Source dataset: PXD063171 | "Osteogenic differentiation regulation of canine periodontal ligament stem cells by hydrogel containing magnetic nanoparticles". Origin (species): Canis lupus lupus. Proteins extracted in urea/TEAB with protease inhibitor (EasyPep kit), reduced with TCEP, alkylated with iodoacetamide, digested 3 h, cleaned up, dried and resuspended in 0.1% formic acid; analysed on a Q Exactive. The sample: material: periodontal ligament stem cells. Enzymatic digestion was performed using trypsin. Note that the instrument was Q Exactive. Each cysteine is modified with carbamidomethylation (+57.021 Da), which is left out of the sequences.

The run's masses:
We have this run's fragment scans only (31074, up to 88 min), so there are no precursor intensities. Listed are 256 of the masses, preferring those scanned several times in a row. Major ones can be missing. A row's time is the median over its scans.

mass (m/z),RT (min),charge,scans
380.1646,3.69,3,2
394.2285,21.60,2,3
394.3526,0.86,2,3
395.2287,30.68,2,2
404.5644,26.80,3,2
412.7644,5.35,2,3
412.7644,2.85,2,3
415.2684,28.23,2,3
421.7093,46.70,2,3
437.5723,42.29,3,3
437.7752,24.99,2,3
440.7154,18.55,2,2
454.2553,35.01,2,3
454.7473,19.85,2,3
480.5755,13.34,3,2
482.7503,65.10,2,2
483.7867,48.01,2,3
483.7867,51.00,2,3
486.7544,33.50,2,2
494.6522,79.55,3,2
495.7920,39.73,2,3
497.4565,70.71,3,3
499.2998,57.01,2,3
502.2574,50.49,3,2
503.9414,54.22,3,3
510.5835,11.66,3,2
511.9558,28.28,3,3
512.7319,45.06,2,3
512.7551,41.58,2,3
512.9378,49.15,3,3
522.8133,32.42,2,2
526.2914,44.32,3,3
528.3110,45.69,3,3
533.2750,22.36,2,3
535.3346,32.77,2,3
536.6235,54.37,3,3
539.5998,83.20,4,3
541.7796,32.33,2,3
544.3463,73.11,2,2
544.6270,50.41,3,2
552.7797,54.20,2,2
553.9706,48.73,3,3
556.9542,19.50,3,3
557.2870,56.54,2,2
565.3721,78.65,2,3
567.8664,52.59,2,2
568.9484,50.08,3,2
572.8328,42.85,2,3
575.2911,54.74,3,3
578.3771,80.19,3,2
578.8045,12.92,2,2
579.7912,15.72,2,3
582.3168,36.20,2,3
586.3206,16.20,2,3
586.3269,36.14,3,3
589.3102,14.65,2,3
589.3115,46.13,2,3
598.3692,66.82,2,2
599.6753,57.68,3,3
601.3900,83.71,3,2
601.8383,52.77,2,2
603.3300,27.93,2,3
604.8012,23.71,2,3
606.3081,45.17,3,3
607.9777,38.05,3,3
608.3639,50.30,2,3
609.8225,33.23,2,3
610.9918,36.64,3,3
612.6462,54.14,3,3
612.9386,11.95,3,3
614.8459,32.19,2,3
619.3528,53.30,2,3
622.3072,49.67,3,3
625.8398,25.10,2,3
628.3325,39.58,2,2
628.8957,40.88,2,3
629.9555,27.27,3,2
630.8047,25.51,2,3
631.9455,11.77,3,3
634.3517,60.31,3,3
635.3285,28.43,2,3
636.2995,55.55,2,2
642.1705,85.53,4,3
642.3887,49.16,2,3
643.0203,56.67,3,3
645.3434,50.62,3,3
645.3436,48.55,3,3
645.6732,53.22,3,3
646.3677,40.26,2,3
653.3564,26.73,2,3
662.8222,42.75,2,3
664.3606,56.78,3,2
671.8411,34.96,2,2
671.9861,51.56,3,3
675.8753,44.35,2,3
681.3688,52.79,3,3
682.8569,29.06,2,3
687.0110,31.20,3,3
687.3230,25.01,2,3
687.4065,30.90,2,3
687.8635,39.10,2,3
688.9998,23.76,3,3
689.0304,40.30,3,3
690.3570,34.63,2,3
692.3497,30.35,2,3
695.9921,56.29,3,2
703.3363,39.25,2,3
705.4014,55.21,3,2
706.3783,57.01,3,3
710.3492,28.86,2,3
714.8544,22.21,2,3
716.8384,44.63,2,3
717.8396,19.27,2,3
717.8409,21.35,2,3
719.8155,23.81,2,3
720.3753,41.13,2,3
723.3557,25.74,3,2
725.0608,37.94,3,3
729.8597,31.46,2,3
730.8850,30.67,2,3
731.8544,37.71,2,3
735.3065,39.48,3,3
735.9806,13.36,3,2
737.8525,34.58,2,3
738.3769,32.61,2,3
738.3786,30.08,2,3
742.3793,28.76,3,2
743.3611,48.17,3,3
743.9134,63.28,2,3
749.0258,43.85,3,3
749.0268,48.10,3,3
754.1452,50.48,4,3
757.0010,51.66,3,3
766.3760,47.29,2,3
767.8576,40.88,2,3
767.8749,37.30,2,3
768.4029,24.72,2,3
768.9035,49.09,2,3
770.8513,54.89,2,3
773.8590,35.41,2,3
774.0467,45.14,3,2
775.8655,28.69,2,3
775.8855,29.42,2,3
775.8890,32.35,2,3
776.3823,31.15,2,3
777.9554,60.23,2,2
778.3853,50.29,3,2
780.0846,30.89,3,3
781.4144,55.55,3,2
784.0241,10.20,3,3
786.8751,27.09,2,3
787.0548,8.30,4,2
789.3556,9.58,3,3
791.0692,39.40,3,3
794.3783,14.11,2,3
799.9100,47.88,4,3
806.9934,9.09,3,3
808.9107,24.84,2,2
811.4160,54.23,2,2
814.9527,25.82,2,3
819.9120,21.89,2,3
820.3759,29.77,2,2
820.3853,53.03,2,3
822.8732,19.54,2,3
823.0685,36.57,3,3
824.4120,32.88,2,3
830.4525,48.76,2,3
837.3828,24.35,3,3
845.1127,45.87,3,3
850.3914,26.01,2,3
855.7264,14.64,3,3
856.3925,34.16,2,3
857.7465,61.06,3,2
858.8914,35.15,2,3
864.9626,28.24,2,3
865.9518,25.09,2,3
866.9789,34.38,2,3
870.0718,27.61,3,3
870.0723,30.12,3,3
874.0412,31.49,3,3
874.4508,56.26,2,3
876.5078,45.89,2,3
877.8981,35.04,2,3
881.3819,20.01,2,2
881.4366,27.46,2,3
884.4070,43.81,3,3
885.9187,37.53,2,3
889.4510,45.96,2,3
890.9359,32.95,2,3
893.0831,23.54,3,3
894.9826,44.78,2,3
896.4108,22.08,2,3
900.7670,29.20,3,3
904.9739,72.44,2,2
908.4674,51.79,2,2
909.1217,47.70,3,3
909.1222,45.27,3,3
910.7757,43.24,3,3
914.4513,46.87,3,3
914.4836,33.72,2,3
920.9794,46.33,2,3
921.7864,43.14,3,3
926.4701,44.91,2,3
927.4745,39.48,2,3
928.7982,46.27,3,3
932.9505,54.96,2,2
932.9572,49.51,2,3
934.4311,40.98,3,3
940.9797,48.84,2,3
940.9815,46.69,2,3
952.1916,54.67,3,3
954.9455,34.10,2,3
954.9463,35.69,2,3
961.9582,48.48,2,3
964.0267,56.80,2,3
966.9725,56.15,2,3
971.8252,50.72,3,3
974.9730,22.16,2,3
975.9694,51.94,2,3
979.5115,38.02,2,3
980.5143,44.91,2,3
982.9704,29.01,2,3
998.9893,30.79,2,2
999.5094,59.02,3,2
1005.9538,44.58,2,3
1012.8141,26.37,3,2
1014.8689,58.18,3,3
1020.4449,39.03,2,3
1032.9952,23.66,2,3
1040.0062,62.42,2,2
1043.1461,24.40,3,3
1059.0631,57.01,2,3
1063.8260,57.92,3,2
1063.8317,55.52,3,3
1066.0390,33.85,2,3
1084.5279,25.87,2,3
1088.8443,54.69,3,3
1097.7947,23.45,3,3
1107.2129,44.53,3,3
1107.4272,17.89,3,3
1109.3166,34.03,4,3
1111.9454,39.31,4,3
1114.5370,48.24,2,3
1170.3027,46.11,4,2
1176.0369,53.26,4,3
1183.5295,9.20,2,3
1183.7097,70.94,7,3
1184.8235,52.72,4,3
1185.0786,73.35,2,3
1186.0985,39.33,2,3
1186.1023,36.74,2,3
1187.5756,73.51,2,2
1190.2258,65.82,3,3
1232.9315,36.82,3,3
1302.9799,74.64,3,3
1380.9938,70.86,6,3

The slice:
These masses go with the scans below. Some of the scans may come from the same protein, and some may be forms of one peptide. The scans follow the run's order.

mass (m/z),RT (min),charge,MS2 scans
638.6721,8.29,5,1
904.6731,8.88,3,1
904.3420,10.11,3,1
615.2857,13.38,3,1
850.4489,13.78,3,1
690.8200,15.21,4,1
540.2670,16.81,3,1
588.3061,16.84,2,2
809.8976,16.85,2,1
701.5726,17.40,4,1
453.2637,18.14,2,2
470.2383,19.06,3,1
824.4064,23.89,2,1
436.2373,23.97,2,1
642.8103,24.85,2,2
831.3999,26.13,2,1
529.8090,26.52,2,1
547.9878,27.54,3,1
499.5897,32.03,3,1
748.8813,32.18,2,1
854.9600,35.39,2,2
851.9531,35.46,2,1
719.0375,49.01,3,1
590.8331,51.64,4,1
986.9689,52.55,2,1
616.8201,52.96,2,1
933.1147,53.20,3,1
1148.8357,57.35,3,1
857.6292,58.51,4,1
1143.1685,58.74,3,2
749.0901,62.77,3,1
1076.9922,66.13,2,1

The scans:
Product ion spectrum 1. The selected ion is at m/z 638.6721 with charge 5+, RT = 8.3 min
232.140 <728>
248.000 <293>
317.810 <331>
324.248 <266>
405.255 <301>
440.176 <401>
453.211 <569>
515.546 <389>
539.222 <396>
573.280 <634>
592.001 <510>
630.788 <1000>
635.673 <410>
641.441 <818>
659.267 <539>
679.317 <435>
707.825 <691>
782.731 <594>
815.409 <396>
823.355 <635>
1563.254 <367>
Match: unassigned

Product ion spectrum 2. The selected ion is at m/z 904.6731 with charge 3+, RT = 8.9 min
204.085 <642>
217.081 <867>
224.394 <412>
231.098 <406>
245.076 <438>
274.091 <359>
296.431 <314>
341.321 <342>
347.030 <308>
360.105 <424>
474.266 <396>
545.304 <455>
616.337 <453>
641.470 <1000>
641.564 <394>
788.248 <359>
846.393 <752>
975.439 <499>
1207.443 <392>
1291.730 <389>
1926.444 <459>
Match: DEDEEDEDDKEEEEEDDAAAGQAK picked at isotope +1 (probable, 90%)
Protein: Calreticulin (CALR, A0A8C0P5H0)
Peak identities: 217.081 is a2, 245.076 is b2, 360.105 is b3, 474.266 is y5, 545.304 is y6, 616.337 is y7, 846.393 is y9, 975.439 is y10

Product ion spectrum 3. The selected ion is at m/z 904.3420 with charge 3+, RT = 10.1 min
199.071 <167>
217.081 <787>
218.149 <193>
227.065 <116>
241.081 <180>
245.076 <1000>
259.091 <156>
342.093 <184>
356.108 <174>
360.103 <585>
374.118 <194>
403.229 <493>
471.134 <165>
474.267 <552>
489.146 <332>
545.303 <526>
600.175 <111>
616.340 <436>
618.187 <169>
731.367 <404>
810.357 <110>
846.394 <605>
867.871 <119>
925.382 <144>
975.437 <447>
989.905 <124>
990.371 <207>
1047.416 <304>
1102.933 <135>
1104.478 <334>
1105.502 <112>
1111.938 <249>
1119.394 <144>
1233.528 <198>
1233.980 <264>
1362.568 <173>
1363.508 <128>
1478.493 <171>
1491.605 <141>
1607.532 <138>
Match: DEDEEDEDDKEEEEEDDAAAGQAK (secure, 99%)
Protein: Calreticulin (CALR, A0A8C0P5H0)
Peak identities: 217.081 is a2, 218.149 is y2, 227.065 is b2-H2O, 241.081 is internal EE-H2O, 245.076 is b2, 259.091 is internal EE, 342.093 is b3-H2O, 356.108 is internal EDE-H2O, 360.103 is b3, 374.118 is internal EDE, 403.229 is y4, 471.134 is b4-H2O, 474.267 is y5, 489.146 is b4, 545.303 is y6, 600.175 is b5-H2O, 616.340 is y7, 618.187 is b5, 731.367 is y8, 810.357 is y15^2, 846.394 is y9, 867.871 is y16^2, 925.382 is y17^2, 975.437 is y10, 989.905 is y18^2, 1047.416 is y19^2, 1102.933 is y20-H2O^2, 1104.478 is y11, 1111.938 is y20^2, 1233.528 is y12, 1233.980 is y22^2, 1362.568 is y13, 1478.493 is b12, 1491.605 is y14, 1607.532 is b13

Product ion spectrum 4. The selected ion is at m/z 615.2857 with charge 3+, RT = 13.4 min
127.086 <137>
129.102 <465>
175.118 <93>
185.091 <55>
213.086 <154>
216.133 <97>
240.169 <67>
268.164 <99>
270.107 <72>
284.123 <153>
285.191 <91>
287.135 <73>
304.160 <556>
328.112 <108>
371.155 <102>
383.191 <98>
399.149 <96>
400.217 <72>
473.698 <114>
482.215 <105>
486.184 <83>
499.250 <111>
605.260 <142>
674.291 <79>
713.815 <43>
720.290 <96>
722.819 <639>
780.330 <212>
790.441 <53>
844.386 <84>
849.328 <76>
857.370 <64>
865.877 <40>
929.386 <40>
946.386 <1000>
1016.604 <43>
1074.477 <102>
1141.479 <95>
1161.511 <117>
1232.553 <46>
Match: IK[+43.0058]DPDASKPEDWDER (favoured, 80%) or [+43.0058]-IKDPDASKPEDWDER (outside chance, 10%)
Positional isomers that this scan does not fully resolve.
Protein: Calreticulin (CALR, A0A8C0P5H0)
Peak identities (top candidate): 175.118 is y1, 185.091 is internal DP-CO, 213.086 is internal DP, 216.133 is internal SK, 268.164 is b2-NH3, 284.123 is internal PDA, 285.191 is b2, 287.135 is y2-NH3, 304.160 is y2, 328.112 is internal DPD, 371.155 is internal PDAS, 383.191 is b3-NH3, 399.149 is internal DPDA, 400.217 is b3, 473.698 is y7^2, 482.215 is y12^3, 499.250 is internal PDASK, 605.260 is y4, 674.291 is y11^2, 713.815 is y12-H2O^2, 720.290 is y5, 722.819 is y12^2, 780.330 is y13^2, 849.328 is y6, 857.370 is y14-NH3^2, 865.877 is y14^2, 946.386 is y7, 1074.477 is y8, 1161.511 is y9, 1232.553 is y10

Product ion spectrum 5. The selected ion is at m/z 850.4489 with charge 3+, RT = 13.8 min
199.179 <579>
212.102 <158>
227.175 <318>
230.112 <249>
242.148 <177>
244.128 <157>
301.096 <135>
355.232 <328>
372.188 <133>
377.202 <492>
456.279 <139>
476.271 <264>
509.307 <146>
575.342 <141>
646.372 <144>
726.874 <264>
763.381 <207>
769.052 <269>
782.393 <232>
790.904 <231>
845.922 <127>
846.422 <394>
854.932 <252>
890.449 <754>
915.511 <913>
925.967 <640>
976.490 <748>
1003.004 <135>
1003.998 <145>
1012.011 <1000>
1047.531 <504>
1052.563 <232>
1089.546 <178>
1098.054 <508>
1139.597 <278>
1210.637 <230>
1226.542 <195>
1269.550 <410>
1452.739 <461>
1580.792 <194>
Match: LLQTAATAAQQGGQASHPTAAVVTEK (secure, 99%)
Protein: Signal transducer and activator of transcription (STAT3, A0A8C0QMC6)
Peak identities: 199.179 is a2, 212.102 is internal QT-H2O, 227.175 is b2, 230.112 is internal QT, 242.148 is internal LQ, 244.128 is internal TAA, 355.232 is b3, 372.188 is internal QTAA, 377.202 is y3, 456.279 is b4, 476.271 is y4, 509.307 is b5-H2O, 575.342 is y5, 646.372 is y6, 726.874 is y15^2, 782.393 is y16-NH3^2, 790.904 is y16^2, 845.922 is y17-H2O^2, 846.422 is y17-NH3^2, 854.932 is y17^2, 890.449 is y18^2, 915.511 is y9, 925.967 is y19^2, 976.490 is y20^2, 1003.004 is y21-H2O^2, 1012.011 is y21^2, 1047.531 is y22^2, 1052.563 is y10, 1089.546 is y23-NH3^2, 1098.054 is y23^2, 1139.597 is y11, 1210.637 is y12, 1452.739 is y15, 1580.792 is y16

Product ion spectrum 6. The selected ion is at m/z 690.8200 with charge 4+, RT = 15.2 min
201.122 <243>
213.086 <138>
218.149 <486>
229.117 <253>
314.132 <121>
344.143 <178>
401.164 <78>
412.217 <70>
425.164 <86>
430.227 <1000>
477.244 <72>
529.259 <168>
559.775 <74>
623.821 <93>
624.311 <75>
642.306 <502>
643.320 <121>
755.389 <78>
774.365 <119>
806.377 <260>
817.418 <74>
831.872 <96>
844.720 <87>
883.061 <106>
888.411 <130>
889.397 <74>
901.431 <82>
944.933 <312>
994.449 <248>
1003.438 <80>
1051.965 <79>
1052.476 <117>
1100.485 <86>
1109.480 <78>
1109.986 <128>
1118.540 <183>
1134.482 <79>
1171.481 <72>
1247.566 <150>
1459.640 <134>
Match: IDDPTDSKPEDWDKPEHIPDPDAK (probable, 90%)
Protein: Calreticulin (CALR, A0A8C0P5H0)
Peak identities: 201.122 is a2, 213.086 is internal DP, 218.149 is y2, 229.117 is b2, 314.132 is internal DPT, 344.143 is b3, 401.164 is internal PTDS, 412.217 is y4-H2O, 425.164 is internal PDPD, 430.227 is y4, 477.244 is internal PEHI, 529.259 is internal PTDSK, 559.775 is y10^2, 623.821 is y11^2, 642.306 is y6, 755.389 is y7, 806.377 is y21^3, 844.720 is y22^3, 883.061 is y23^3, 944.933 is y16^2, 1003.438 is b17^2, 1118.540 is y10

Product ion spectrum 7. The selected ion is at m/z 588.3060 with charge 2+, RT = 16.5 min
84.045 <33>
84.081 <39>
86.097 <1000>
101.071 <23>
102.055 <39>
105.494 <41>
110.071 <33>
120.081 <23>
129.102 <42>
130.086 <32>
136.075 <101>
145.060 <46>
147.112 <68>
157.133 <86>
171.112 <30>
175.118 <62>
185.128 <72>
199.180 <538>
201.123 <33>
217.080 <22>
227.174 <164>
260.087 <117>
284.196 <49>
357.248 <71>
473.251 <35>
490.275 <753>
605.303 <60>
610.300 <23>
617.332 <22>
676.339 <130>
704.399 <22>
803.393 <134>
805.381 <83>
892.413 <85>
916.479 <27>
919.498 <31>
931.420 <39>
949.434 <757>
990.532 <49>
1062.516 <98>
Match: ILGSEADPAFR (secure, 99%)
Protein: Glutathione peroxidase (GPX8, A0A8C0MGU0)
Peak identities: 84.045 is imm(E-H2O), 86.097 is imm(L/I), 102.055 is imm(E), 120.081 is imm(F), 145.060 is internal GS, 171.112 is internal LG, 175.118 is y1, 199.180 is a2, 217.080 is internal SE, 227.174 is b2, 284.196 is b3, 473.251 is y4-NH3, 490.275 is y4, 605.303 is y5, 676.339 is y6, 805.381 is y7, 892.413 is y8, 931.420 is y9-H2O, 949.434 is y9, 1062.516 is y10

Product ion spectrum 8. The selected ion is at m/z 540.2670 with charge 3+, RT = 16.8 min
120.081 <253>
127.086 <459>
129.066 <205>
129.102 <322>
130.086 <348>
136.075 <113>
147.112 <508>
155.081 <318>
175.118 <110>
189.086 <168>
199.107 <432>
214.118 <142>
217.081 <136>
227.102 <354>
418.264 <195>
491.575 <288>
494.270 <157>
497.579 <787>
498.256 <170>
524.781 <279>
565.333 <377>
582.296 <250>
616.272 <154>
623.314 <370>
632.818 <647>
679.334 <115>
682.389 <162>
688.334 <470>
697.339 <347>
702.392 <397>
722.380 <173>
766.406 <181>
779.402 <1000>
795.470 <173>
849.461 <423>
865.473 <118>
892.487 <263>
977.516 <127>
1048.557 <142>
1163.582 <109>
Match: AGPETDAQFHFTGIK (secure, 99%)
Protein: ATP synthase membrane subunit DAPIT (A0A8C0PIN5)
Peak identities: 120.081 is imm(F), 127.086 is internal GP-CO, 129.066 is b2, 129.102 is y1-H2O, 130.086 is y1-NH3, 147.112 is y1, 155.081 is internal GP, 189.086 is internal TD-CO, 199.107 is internal PE-CO, 217.081 is internal TD, 227.102 is internal PE, 418.264 is y4, 497.579 is y13^3, 524.781 is y9^2, 565.333 is y5, 582.296 is y10^2, 632.818 is y11^2, 688.334 is y12-H2O^2, 697.339 is y12^2, 702.392 is y6, 849.461 is y7, 977.516 is y8, 1048.557 is y9, 1163.582 is y10

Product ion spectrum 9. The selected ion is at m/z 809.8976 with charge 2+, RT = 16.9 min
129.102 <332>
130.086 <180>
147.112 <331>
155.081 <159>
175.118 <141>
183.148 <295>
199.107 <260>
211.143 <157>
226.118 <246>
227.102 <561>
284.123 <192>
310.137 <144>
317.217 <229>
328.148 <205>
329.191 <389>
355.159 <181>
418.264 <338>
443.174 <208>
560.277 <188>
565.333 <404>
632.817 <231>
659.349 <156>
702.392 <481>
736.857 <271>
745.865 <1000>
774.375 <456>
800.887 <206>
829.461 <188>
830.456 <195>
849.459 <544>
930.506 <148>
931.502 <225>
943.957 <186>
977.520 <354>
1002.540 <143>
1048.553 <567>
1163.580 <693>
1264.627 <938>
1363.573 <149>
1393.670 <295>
Same neutral mass as scan 8, in a different charge state and at about the same time. The peaks in common include scan 8's y4, y5, y6, y7, y8, y9, y10 and y11^2.
Match: AGPETDAQFHFTGIK (secure, 99%)
Protein: ATP synthase membrane subunit DAPIT (A0A8C0PIN5)
Peak identities: 129.102 is y1-H2O, 130.086 is y1-NH3, 147.112 is y1, 155.081 is internal GP, 199.107 is internal PE-CO, 226.118 is b3, 227.102 is internal PE, 284.123 is internal GPE, 310.137 is internal PET-H2O, 317.217 is y3, 328.148 is internal PET, 355.159 is b4, 418.264 is y4, 443.174 is internal PETD, 565.333 is y5, 632.817 is y11^2, 702.392 is y6, 745.865 is y13^2, 774.375 is y14^2, 800.887 is parent-H2O^2, 849.459 is y7, 977.520 is y8, 1048.553 is y9, 1163.580 is y10, 1264.627 is y11, 1393.670 is y12

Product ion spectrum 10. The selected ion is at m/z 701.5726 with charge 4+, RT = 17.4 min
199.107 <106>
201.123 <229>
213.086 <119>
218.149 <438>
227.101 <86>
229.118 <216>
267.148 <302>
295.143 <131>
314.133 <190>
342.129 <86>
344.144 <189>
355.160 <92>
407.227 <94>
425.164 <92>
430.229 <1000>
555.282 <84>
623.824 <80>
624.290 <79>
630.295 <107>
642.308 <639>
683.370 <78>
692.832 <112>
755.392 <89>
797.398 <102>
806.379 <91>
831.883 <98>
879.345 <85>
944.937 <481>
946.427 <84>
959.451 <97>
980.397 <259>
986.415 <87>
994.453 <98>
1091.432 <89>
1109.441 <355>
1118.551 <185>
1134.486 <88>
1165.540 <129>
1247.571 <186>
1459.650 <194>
Match: IDDPTDSK[+43.0058]PEDWDKPEHIPDPDAK (outside chance, 35%) or something else (favoured, 65%)
Protein: Calreticulin (CALR, A0A8C0P5H0), if the peptide is right
Peak identities: 199.107 is internal PT, 201.123 is a2, 213.086 is internal DP, 218.149 is y2, 227.101 is internal PE, 229.118 is b2, 314.133 is internal DPT, 342.129 is internal PED, 344.144 is b3, 425.164 is internal PDPD, 430.229 is y4, 623.824 is y11^2, 630.295 is y16^3, 642.308 is y6, 755.392 is y7, 831.883 is y14^2, 944.937 is y16^2, 994.453 is b9-H2O, 1118.551 is y10

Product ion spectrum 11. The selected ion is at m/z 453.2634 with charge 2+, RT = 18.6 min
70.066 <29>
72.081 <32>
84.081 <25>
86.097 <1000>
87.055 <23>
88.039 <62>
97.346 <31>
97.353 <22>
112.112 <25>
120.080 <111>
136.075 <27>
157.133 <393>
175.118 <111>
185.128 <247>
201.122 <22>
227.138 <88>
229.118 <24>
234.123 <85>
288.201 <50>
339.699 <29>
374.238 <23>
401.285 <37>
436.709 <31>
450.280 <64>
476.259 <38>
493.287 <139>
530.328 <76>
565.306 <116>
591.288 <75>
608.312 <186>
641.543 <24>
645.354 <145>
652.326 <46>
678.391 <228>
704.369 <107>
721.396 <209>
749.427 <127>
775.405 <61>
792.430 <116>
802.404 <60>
Match: LALDFK[+43.0058]R (probable, 90%)
Protein: Galectin-3 (LGALS3, P38486) (or a close relative)
Peak identities: 86.097 is imm(L/I), 88.039 is imm(D), 120.080 is imm(F), 157.133 is a2, 175.118 is y1, 185.128 is b2, 201.122 is internal LD-CO, 229.118 is internal LD, 476.259 is y3-NH3, 493.287 is y3, 591.288 is y4-NH3, 608.312 is y4, 704.369 is y5-NH3, 721.396 is y5, 775.405 is y6-NH3, 792.430 is y6

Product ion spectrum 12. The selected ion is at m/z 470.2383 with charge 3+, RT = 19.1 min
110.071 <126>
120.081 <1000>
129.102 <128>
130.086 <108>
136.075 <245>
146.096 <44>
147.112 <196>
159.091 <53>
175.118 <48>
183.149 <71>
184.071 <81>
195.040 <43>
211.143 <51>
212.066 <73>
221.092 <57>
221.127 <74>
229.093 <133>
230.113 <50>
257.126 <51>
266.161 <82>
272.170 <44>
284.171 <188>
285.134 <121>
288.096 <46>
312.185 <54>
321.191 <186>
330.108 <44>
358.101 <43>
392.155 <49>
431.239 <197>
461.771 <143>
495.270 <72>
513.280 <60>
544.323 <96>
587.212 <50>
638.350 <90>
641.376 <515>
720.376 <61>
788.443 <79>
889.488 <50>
Match: NNYGATFPIFHK (secure, 99%)
Protein: Glutathione peroxidase (GPX8, A0A8C0MGU0)
Peak identities: 110.071 is imm(H), 120.081 is imm(F), 129.102 is y1-H2O, 130.086 is y1-NH3, 136.075 is imm(Y), 147.112 is y1, 183.149 is internal PI-CO, 211.143 is internal PI, 212.066 is b2-NH3, 221.092 is internal YG, 229.093 is b2, 230.113 is internal GAT, 266.161 is y2-H2O, 284.171 is y2, 285.134 is internal FH, 321.191 is y5^2, 392.155 is b3, 431.239 is y3, 495.270 is internal PIFH, 544.323 is y4, 641.376 is y5, 788.443 is y6, 889.488 is y7

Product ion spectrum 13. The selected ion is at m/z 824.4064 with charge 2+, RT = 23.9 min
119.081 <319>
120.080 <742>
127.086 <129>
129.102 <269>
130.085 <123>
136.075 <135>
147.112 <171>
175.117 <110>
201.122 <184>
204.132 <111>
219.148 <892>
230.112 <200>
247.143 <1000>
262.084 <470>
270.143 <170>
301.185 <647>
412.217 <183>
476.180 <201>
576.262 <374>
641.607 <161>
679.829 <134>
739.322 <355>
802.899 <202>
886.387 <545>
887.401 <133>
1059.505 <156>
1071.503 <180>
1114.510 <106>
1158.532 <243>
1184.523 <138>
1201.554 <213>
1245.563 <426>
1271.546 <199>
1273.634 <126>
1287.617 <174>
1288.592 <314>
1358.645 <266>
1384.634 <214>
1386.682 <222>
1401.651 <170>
Match: FVLSSGK[+43.0058]FYGDQEK (probable, 85%) or something else (outside chance, 15%)
Protein: Calreticulin (CALR, A0A8C0P5H0)
Peak identities: 120.080 is imm(F), 129.102 is y1-H2O, 130.085 is y1-NH3, 136.075 is imm(Y), 147.112 is y1, 201.122 is internal LS, 219.148 is a2, 247.143 is b2, 576.262 is y5, 739.322 is y6, 886.387 is y7, 1114.510 is y9, 1184.523 is y10-NH3, 1201.554 is y10, 1271.546 is y11-NH3, 1288.592 is y11, 1384.634 is y12-NH3, 1401.651 is y12

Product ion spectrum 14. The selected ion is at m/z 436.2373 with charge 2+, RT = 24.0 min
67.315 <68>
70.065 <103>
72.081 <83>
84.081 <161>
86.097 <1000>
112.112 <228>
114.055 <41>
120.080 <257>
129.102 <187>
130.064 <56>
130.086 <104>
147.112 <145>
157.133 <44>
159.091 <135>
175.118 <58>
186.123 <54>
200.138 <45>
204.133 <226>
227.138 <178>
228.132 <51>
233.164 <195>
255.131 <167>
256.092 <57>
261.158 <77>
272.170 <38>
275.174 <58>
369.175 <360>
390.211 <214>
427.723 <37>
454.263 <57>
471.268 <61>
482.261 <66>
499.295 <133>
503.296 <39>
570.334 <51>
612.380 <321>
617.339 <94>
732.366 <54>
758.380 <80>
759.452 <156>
Match: [+26.0157]-LDNIWGK (probable, 90%)
Protein: Galectin-3 (LGALS3, P38486)
Peak identities: 84.081 is imm(K-NH3), 86.097 is imm(L/I), 112.112 is a1, 129.102 is y1-H2O, 130.086 is y1-NH3, 147.112 is y1, 159.091 is imm(W), 186.123 is y2-H2O, 200.138 is internal NI-CO, 204.133 is y2, 227.138 is a2, 228.132 is internal NI, 255.131 is b2, 369.175 is b3, 390.211 is y3, 427.723 is parent-NH3^2, 454.263 is a4, 482.261 is b4, 503.296 is y4, 617.339 is y5, 732.366 is y6

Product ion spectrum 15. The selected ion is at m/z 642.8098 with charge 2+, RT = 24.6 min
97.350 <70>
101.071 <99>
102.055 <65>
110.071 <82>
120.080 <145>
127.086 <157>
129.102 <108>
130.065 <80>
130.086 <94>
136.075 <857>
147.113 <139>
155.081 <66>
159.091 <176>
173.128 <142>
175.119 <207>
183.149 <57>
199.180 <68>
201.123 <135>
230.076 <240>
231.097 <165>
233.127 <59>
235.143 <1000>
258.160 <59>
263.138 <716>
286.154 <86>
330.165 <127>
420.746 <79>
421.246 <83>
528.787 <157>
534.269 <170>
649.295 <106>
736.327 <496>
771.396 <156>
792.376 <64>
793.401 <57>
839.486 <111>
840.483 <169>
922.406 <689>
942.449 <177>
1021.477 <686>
Match: YVVWSDEMVR picked at isotope +1 (secure, 99%)
Protein: GDP-fucose protein O-fucosyltransferase 1 (A0A8C0MY56)
Peak identities: 102.055 is imm(E), 136.075 is imm(Y), 159.091 is imm(W), 175.119 is y1, 235.143 is a2, 258.160 is internal VW-CO, 263.138 is b2, 286.154 is internal VW, 534.269 is y4, 649.295 is y5, 736.327 is y6, 922.406 is y7, 1021.477 is y8

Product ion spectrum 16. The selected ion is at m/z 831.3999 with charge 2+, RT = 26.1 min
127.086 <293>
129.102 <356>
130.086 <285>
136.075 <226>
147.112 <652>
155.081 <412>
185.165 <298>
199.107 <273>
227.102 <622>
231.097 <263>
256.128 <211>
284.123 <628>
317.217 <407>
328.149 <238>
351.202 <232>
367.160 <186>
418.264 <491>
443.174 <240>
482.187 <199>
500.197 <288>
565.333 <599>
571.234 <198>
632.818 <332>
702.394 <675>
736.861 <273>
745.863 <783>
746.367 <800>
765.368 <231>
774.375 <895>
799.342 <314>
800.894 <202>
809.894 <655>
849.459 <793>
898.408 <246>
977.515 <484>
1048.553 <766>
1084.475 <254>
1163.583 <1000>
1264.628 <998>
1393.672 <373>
Against scan 9, this peptide measures about 43.00 Da heavier. Recurring here: scan 9's y8, y9, y10, y11, y11^2, y12, y13^2 and y14^2.
Match: [+43.0058]-AGPETDAQFHFTGIK (probable, 85%) or something else (outside chance, 15%)
Protein: ATP synthase membrane subunit DAPIT (A0A8C0PIN5)
Peak identities: 127.086 is internal GP-CO, 129.102 is y1-H2O, 130.086 is y1-NH3, 147.112 is y1, 155.081 is internal GP, 199.107 is internal PE-CO, 227.102 is internal PE, 231.097 is internal ET, 284.123 is internal GPE, 317.217 is y3, 328.149 is internal PET, 418.264 is y4, 443.174 is internal PETD, 565.333 is y5, 632.818 is y11^2, 702.394 is y6, 736.861 is y13-H2O^2, 745.863 is y13^2, 746.367 is y13^2 iso1, 765.368 is y14-H2O^2, 774.375 is y14^2, 849.459 is y7, 977.515 is y8, 1048.553 is y9, 1163.583 is y10, 1264.628 is y11, 1393.672 is y12

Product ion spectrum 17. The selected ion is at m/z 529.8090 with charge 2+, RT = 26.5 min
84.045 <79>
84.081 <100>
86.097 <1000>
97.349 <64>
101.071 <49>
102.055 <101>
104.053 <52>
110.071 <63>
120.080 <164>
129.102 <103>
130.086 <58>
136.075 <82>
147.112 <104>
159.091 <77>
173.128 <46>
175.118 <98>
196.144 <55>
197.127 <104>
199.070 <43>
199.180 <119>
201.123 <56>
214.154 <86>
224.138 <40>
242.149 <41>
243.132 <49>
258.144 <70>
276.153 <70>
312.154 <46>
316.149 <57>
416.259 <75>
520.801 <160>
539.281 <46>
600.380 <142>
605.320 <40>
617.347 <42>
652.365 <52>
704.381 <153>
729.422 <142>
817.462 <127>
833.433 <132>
Match: QLLSDLIEK (secure, 99%)
Protein: Plexin-A1 (A0A8C0TZE7)
Peak identities: 84.045 is imm(E-H2O), 84.081 is imm(K-NH3), 86.097 is imm(L/I), 101.071 is a1, 102.055 is imm(E), 129.102 is y1-H2O, 130.086 is y1-NH3, 147.112 is y1, 173.128 is internal LS-CO, 201.123 is internal LS, 214.154 is a2, 224.138 is b2-H2O, 242.149 is b2, 243.132 is internal IE, 258.144 is y2-H2O, 276.153 is y2, 316.149 is internal LSD, 520.801 is parent-H2O^2, 539.281 is b5-H2O, 617.347 is y5, 652.365 is b6-H2O, 704.381 is y6, 817.462 is y7

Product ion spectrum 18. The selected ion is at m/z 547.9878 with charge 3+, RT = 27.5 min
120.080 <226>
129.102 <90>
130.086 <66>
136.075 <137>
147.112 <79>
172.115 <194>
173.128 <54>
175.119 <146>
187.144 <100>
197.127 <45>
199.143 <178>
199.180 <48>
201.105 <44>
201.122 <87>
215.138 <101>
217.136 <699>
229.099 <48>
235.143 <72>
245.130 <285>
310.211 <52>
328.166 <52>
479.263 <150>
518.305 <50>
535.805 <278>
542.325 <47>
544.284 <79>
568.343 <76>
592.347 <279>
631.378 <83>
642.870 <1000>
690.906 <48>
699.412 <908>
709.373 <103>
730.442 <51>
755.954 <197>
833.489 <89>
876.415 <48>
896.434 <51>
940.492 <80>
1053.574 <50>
Match: MLITILGTVRPSANR (secure, 99%)
Protein: Galectin-3 (LGALS3, P38486)
Peak identities: 173.128 is internal TV-CO, 175.119 is y1, 187.144 is internal IT-CO, 197.127 is internal IT-H2O, 201.122 is internal TV, 215.138 is internal IT, 217.136 is a2, 245.130 is b2, 479.263 is y9^2, 535.805 is y10^2, 544.284 is y5, 592.347 is y11^2, 642.870 is y12^2, 699.412 is y13^2, 755.954 is y14^2, 940.492 is y9-NH3, 1053.574 is y10-NH3

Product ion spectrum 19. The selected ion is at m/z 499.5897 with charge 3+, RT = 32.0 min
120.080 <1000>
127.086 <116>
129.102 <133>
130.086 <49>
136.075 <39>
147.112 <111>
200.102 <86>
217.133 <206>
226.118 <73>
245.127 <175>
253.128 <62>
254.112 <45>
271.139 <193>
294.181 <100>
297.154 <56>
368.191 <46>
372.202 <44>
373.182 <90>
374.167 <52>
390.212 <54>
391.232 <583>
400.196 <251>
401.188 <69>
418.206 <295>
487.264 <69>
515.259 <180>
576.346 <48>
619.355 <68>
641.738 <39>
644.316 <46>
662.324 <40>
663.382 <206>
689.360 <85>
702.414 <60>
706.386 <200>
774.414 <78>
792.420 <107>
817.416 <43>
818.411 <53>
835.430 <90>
Match: QAAFPFESGK[+43.0058]PFK (probable, 90%)
Protein: Galectin-3 (LGALS3, P38486)
Peak identities: 120.080 is imm(F), 129.102 is y1-H2O, 130.086 is y1-NH3, 147.112 is y1, 200.102 is b2, 217.133 is internal FP-CO, 245.127 is internal FP, 253.128 is b3-H2O, 254.112 is b3-NH3, 271.139 is b3, 294.181 is y2, 374.167 is internal PFE, 390.212 is a4, 391.232 is y3, 400.196 is b4-H2O, 418.206 is b4, 487.264 is a5, 515.259 is b5, 619.355 is y5, 644.316 is b6-H2O, 662.324 is b6, 689.360 is y6-NH3, 706.386 is y6, 817.416 is y7-H2O, 835.430 is y7

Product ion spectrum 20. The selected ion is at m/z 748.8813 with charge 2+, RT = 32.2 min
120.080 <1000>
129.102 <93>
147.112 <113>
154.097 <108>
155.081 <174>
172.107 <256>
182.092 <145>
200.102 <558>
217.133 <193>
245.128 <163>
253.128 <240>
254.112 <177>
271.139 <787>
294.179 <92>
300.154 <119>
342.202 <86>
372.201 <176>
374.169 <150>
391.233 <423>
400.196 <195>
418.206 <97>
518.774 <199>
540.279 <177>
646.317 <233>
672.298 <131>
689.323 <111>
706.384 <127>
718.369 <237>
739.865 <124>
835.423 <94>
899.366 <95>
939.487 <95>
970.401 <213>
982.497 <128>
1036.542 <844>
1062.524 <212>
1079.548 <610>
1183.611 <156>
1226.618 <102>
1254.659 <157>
Same neutral mass as scan 19, in a different charge state and at about the same time. Recurring here: scan 19's b2, b3, b4, y1, y2, y3, y6 and y7.
Match: QAAFPFESGK[+43.0058]PFK (probable, 90%)
Protein: Galectin-3 (LGALS3, P38486)
Peak identities: 120.080 is imm(F), 129.102 is y1-H2O, 147.112 is y1, 172.107 is a2, 182.092 is b2-H2O, 200.102 is b2, 217.133 is internal FP-CO, 245.128 is internal FP, 253.128 is b3-H2O, 254.112 is b3-NH3, 271.139 is b3, 294.179 is y2, 374.169 is internal PFE, 391.233 is y3, 400.196 is b4-H2O, 418.206 is b4, 540.279 is y9^2, 689.323 is internal PFESGK[+43.0058], 706.384 is y6, 739.865 is parent-H2O^2, 835.423 is y7, 982.497 is y8, 1062.524 is y9-NH3, 1079.548 is y9, 1226.618 is y10

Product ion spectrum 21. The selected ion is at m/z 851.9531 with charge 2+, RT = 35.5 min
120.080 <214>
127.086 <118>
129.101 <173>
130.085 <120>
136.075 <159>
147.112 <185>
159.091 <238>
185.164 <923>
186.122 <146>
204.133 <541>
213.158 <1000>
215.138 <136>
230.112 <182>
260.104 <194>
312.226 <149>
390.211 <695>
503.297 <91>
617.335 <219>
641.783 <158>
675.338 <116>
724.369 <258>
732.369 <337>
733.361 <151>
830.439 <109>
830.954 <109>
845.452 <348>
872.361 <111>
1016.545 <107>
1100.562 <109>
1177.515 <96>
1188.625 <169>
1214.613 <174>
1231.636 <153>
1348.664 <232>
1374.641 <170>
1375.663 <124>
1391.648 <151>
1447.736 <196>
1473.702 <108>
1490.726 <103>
Compared with scan 14, this peptide measures about 831.43 Da heavier. The peaks in common include scan 14's y1, y2, y3, y4, y5 and y6.
Match: VIVCNTK[+43.0058]LDNIWGK (probable, 90%)
Protein: Galectin-3 (LGALS3, P38486)
Peak identities: 129.101 is y1-H2O, 130.085 is y1-NH3, 147.112 is y1, 159.091 is imm(W), 185.164 is a2, 186.122 is y2-H2O, 204.133 is y2, 213.158 is b2, 260.104 is internal VC, 312.226 is b3, 390.211 is y3, 503.297 is y4, 617.335 is y5, 732.369 is y6, 845.452 is y7, 1016.545 is y8, 1100.562 is y9-NH3, 1214.613 is y10-NH3, 1231.636 is y10, 1374.641 is y11-NH3, 1473.702 is y12-NH3, 1490.726 is y12

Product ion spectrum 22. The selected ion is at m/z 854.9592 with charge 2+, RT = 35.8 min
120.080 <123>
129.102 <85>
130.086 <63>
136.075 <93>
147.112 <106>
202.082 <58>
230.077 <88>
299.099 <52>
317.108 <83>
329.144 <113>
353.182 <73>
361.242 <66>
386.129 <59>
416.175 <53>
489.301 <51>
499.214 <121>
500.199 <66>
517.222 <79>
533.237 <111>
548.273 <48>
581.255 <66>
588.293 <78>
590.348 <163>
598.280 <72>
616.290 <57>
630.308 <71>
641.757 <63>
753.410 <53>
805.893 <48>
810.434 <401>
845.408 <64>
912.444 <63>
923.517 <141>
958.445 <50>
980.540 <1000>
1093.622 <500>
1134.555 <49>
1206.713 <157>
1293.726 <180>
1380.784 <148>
Match: VN[+0.9840]NSSLIGLGYTQTLK (favoured, 75%) or VNN[+0.9840]SSLIGLGYTQTLK (outside chance, 20%)
Positional isomers that this scan does not fully resolve.
Protein: Non-selective voltage-gated ion channel VDAC1 (A0A8C0QBR5)
Peak identities (top candidate): 129.102 is y1-H2O, 130.086 is y1-NH3, 136.075 is imm(Y), 147.112 is y1, 202.082 is internal NS, 230.077 is internal N[+0.9840]N, 299.099 is internal N[+0.9840]NS-H2O, 317.108 is internal N[+0.9840]NS, 329.144 is b3, 361.242 is y3, 416.175 is b4, 489.301 is y4, 588.293 is a6, 590.348 is y5, 598.280 is b6-H2O, 616.290 is b6, 753.410 is y6, 810.434 is y7, 923.517 is y8, 980.540 is y9, 1093.622 is y10, 1206.713 is y11, 1293.726 is y12, 1380.784 is y13

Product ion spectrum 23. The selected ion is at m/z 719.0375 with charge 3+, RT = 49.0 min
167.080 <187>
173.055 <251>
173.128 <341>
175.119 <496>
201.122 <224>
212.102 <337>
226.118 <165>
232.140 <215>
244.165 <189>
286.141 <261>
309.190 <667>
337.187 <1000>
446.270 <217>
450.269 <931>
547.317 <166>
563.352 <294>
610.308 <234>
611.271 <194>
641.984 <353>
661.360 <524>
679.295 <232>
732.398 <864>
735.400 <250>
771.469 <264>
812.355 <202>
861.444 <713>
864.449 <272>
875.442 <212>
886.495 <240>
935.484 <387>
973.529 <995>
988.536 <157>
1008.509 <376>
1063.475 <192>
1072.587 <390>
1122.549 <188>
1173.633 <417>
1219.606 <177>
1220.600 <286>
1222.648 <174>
Match: QGEGSPQAGAVTVSDIQELIR (probable, 90%)
Protein: 26S proteasome non-ATPase regulatory subunit 9 (PSMD9, A0A8C0Z089)
Peak identities: 175.119 is y1, 771.469 is y6, 812.355 is b9, 886.495 is y7, 973.529 is y8, 1072.587 is y9, 1173.633 is y10

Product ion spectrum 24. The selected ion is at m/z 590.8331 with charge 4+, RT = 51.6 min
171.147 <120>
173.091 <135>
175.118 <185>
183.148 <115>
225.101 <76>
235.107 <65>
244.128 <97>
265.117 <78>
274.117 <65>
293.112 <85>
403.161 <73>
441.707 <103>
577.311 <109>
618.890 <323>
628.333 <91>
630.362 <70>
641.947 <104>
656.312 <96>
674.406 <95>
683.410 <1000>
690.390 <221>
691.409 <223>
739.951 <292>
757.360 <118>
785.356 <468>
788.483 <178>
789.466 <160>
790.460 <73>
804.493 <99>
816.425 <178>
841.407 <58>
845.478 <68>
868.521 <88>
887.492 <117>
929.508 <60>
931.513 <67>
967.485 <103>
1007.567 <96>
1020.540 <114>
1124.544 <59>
Match: SWRPEEPIEVIRPEIAALVR (probable, 90%)
Protein: Glutathione peroxidase (GPX8, A0A8C0MGU0)
Peak identities: 175.118 is y1, 274.117 is b2, 441.707 is b7^2, 618.890 is y11^2, 656.312 is b5, 674.406 is y12-H2O^2, 683.410 is y12^2, 739.951 is y13^2, 757.360 is a6, 785.356 is b6, 788.483 is y14^2, 868.521 is y8

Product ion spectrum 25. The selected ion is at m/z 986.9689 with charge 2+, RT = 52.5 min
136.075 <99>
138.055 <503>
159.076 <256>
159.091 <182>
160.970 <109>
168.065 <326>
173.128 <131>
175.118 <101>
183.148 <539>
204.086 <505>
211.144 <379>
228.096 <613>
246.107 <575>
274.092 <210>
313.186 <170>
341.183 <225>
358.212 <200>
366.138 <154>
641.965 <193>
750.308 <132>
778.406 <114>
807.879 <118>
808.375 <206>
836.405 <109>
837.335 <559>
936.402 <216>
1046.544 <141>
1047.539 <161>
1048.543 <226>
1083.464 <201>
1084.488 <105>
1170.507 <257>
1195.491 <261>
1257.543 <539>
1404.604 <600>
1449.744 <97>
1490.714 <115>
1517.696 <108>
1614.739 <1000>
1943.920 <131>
Match: SASLPIFSSFVSCQDEAK (secure, 99%)
Protein: Ribosomal L1 domain-containing protein 1 (LOC612497, A0A8C0RXA6)
Peak identities: 159.076 is b2, 183.148 is internal LP-CO, 211.144 is internal LP, 228.096 is b3-H2O, 246.107 is b3, 341.183 is b4-H2O, 358.212 is internal PIF, 750.308 is y6, 807.879 is y14^2, 808.375 is y14^2 iso1, 837.335 is y7, 936.402 is y8, 1083.464 is y9, 1170.507 is y10, 1257.543 is y11, 1404.604 is y12, 1517.696 is y13, 1614.739 is y14

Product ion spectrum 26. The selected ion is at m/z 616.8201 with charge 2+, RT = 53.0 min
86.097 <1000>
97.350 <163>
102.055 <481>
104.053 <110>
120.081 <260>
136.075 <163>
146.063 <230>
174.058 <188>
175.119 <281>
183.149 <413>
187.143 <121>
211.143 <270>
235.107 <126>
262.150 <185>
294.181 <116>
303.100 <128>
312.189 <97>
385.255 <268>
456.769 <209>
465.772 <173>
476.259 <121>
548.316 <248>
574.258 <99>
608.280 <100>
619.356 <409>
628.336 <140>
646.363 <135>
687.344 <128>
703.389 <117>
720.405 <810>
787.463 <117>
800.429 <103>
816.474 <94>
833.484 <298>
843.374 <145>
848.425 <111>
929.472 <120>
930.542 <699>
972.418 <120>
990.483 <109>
Match: [+42.0106]-MEPLTAYPLR (secure, 99%)
Protein: Glutathione peroxidase (GPX8, A0A8C0MGU0)
Peak identities: 86.097 is imm(L/I), 102.055 is imm(E), 104.053 is imm(M), 136.075 is imm(Y), 146.063 is a1, 174.058 is b1, 175.119 is y1, 183.149 is internal PL-CO, 211.143 is internal PL, 235.107 is internal AY, 294.181 is internal PLT-H2O, 303.100 is b2, 312.189 is internal PLT, 385.255 is y3, 456.769 is y8-H2O^2, 465.772 is y8^2, 548.316 is y4, 619.356 is y5, 720.405 is y6, 833.484 is y7, 930.542 is y8

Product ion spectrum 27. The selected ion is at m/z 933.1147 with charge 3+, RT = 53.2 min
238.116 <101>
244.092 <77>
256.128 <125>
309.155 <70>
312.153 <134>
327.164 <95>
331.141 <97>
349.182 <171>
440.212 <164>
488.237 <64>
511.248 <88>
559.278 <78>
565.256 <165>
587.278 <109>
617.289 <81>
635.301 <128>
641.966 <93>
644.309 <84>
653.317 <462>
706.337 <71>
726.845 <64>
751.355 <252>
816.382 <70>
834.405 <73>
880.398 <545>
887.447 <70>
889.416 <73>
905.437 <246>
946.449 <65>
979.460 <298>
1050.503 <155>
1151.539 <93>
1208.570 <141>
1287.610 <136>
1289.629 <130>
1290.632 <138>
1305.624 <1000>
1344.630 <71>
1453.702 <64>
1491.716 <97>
Match: not identified

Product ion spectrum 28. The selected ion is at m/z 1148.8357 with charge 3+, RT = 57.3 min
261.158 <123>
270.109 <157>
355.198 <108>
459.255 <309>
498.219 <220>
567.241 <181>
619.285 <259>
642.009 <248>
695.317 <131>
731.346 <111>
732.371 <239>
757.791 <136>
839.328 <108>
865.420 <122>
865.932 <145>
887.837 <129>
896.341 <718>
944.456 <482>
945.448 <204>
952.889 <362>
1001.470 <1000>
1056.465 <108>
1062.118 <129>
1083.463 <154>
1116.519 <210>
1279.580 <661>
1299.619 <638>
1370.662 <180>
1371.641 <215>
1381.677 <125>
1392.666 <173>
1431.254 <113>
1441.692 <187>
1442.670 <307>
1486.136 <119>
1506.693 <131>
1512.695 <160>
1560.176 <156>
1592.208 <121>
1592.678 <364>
Match: LFPDGLDQTDM[+15.9949]HGDSEYNIMFGPDICGPGTK picked at isotope +1 (favoured, 80%) or LFP[+15.9949]DGLDQTDMHGDSEYNIMFGPDICGPGTK picked at isotope +1 (outside chance, 5%) or something else (outside chance, 15%)
Positional isomers that this scan does not fully resolve.
Protein: Calreticulin (CALR, A0A8C0P5H0)
Peak identities (top candidate): 261.158 is b2, 270.109 is internal PDG, 459.255 is y5, 498.219 is internal PDGLD, 619.285 is y6, 732.371 is y7, 944.456 is y9, 1001.470 is y10, 1279.580 is y12, 1392.666 is y13, 1486.136 is y27^2, 1506.693 is y14

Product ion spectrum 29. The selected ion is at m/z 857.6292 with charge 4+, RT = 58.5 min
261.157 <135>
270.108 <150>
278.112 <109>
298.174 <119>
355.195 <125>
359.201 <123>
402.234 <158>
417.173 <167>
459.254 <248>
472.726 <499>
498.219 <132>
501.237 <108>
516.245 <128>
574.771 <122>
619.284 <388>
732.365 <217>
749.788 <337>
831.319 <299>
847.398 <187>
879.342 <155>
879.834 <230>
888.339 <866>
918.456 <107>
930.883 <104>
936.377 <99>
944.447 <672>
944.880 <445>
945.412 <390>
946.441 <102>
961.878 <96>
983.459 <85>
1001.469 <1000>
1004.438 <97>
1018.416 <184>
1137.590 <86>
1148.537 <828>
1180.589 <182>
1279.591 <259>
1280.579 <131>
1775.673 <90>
Match: LFPDGLDQTDMHGDSEYNIMFGPDICGPGTK (probable, 90%)
Protein: Calreticulin (CALR, A0A8C0P5H0)
Peak identities: 261.157 is b2, 270.108 is internal PDG, 278.112 is internal YN, 402.234 is y4, 417.173 is internal FPDG, 459.254 is y5, 472.726 is y9^2, 498.219 is internal PDGLD, 501.237 is y10^2, 574.771 is y11^2, 619.284 is y6, 732.365 is y7, 847.398 is y8, 944.447 is y9, 983.459 is y10-H2O, 1001.469 is y10, 1018.416 is b18^2, 1148.537 is y11

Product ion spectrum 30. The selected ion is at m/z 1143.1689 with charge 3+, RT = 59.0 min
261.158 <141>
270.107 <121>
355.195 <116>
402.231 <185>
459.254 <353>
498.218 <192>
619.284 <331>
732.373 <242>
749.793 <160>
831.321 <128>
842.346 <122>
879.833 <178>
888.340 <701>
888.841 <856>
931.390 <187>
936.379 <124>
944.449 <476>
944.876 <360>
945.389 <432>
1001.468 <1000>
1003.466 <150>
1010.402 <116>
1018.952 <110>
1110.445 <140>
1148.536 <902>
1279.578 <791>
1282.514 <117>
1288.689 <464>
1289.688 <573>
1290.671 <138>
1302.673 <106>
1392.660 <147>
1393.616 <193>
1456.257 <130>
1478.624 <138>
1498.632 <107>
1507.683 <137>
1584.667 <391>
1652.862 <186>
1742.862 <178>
The same neutral mass as scan 29, at another charge and at about the same time. Shared peaks include scan 29's b2, y4, y5, y6, y7, y9, y10 and y11.
Match: LFPDGLDQTDMHGDSEYNIMFGPDICGPGTK (probable, 90%)
Protein: Calreticulin (CALR, A0A8C0P5H0)
Peak identities: 261.158 is b2, 270.107 is internal PDG, 402.231 is y4, 459.254 is y5, 498.218 is internal PDGLD, 619.284 is y6, 732.373 is y7, 944.449 is y9, 1001.468 is y10, 1148.536 is y11, 1279.578 is y12, 1392.660 is y13

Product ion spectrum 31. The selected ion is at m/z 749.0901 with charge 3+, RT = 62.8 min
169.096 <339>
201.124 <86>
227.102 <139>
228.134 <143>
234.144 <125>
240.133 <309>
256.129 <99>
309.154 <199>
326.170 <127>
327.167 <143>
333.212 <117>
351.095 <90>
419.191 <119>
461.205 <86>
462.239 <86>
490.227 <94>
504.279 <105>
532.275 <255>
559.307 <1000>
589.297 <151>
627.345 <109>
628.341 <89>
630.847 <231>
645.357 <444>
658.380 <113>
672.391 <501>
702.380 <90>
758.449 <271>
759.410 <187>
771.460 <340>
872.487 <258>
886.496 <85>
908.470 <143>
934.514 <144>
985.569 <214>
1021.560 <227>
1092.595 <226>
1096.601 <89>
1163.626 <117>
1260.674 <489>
Match: AGVPASYLLIPAASYVLPEVSK (secure, 99%)
Protein: Translation initiation factor eIF2B subunit delta (EIF2B4, A0A8C0S5B2)
Peak identities: 169.096 is internal PA, 227.102 is internal PE, 228.134 is b3, 234.144 is y2, 240.133 is internal PAA, 256.129 is internal PAS, 326.170 is internal PEV, 327.167 is internal PAAS, 333.212 is y3, 419.191 is internal PASY, 490.227 is internal PAASY, 532.275 is internal PASYL, 559.307 is y5, 589.297 is internal PAASYV, 630.847 is y12^2, 645.357 is internal PASYLL, 672.391 is y6, 759.410 is b8, 771.460 is y7, 872.487 is b9, 934.514 is y8, 985.569 is b10, 1021.560 is y9, 1092.595 is y10, 1163.626 is y11, 1260.674 is y12

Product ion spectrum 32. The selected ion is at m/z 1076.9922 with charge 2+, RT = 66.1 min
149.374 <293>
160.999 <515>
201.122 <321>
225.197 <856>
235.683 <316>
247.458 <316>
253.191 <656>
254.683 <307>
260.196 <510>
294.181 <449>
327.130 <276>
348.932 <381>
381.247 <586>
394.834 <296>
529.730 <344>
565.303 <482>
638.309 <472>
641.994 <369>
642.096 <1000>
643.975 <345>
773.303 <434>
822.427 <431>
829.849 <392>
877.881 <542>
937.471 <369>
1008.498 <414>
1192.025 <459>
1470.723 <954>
Match: unassigned

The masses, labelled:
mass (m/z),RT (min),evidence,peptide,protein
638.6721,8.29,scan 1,unlabelled,-
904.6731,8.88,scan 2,DEDEEDEDDKEEEEEDDAAAGQAK picked at isotope +1,CALR
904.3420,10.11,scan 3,DEDEEDEDDKEEEEEDDAAAGQAK,CALR
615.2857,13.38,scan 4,IK[+43.0058]DPDASKPEDWDER (site uncertain),CALR
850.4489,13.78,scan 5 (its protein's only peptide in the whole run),LLQTAATAAQQGGQASHPTAAVVTEK,STAT3 (rests on one peptide)
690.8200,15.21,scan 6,IDDPTDSKPEDWDKPEHIPDPDAK,CALR
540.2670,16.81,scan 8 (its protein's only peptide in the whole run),AGPETDAQFHFTGIK,ATP synthase membrane subunit DAPIT (A0A8C0PIN5) (rests on one peptide)
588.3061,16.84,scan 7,ILGSEADPAFR,GPX8
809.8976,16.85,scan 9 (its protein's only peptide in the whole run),AGPETDAQFHFTGIK,ATP synthase membrane subunit DAPIT (A0A8C0PIN5) (rests on one peptide)
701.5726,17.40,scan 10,IDDPTDSK[+43.0058]PEDWDKPEHIPDPDAK (only a guess),"CALR, if the peptide is right"
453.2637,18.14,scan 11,LALDFK[+43.0058]R,LGALS3 (or a close relative)
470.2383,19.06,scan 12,NNYGATFPIFHK,GPX8
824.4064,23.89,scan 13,FVLSSGK[+43.0058]FYGDQEK,CALR
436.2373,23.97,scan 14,[+26.0157]-LDNIWGK,LGALS3
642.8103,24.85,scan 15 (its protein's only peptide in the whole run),YVVWSDEMVR picked at isotope +1,GDP-fucose protein O-fucosyltransferase 1 (A0A8C0MY56) (rests on one peptide)
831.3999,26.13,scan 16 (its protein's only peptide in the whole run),[+43.0058]-AGPETDAQFHFTGIK,ATP synthase membrane subunit DAPIT (A0A8C0PIN5) (rests on one peptide)
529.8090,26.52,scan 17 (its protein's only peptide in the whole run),QLLSDLIEK,Plexin-A1 (A0A8C0TZE7) (rests on one peptide)
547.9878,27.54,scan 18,MLITILGTVRPSANR,LGALS3
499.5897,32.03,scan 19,QAAFPFESGK[+43.0058]PFK,LGALS3
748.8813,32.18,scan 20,QAAFPFESGK[+43.0058]PFK,LGALS3
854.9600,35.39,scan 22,VN[+0.9840]NSSLIGLGYTQTLK (site uncertain),Non-selective voltage-gated ion channel VDAC1 (A0A8C0QBR5)
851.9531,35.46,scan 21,VIVCNTK[+43.0058]LDNIWGK,LGALS3
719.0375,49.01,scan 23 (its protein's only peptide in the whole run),QGEGSPQAGAVTVSDIQELIR,PSMD9 (rests on one peptide)
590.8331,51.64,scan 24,SWRPEEPIEVIRPEIAALVR,GPX8
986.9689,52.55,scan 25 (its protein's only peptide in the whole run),SASLPIFSSFVSCQDEAK,Ribosomal L1 domain-containing protein 1 (A0A8C0RXA6) (rests on one peptide)
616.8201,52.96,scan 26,[+42.0106]-MEPLTAYPLR,GPX8
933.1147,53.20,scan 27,unlabelled,-
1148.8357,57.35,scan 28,LFPDGLDQTDM[+15.9949]HGDSEYNIMFGPDICGPGTK picked at isotope +1 (site uncertain),CALR
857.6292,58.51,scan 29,LFPDGLDQTDMHGDSEYNIMFGPDICGPGTK,CALR
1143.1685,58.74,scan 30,LFPDGLDQTDMHGDSEYNIMFGPDICGPGTK,CALR
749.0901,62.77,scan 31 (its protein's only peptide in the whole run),AGVPASYLLIPAASYVLPEVSK,EIF2B4 (rests on one peptide)
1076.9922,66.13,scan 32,unlabelled,-

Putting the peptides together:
- Scans 2, 3, 4, 6, 13, 28, 29 and 30: 5 peptides of Calreticulin (CALR, A0A8C0P5H0). These scans cover residues 49-62, 112-142, 208-222, 225-248 and 391-414 of its 417 residues. Scan 10 may belong here too.
- Scans 7, 12, 24 and 26: 4 peptides of Glutathione peroxidase (GPX8, A0A8C0MGU0). These scans cover residues 1-10, 128-139, 142-152 and 180-199 of its 209 residues.
- Scans 11, 14, 18, 19, 20 and 21: 5 peptides of Galectin-3 (LGALS3, P38486). These scans cover residues 176-197, 216-229 and 233-245 of its 296 residues. 1 of the peptides could also come from a close relative.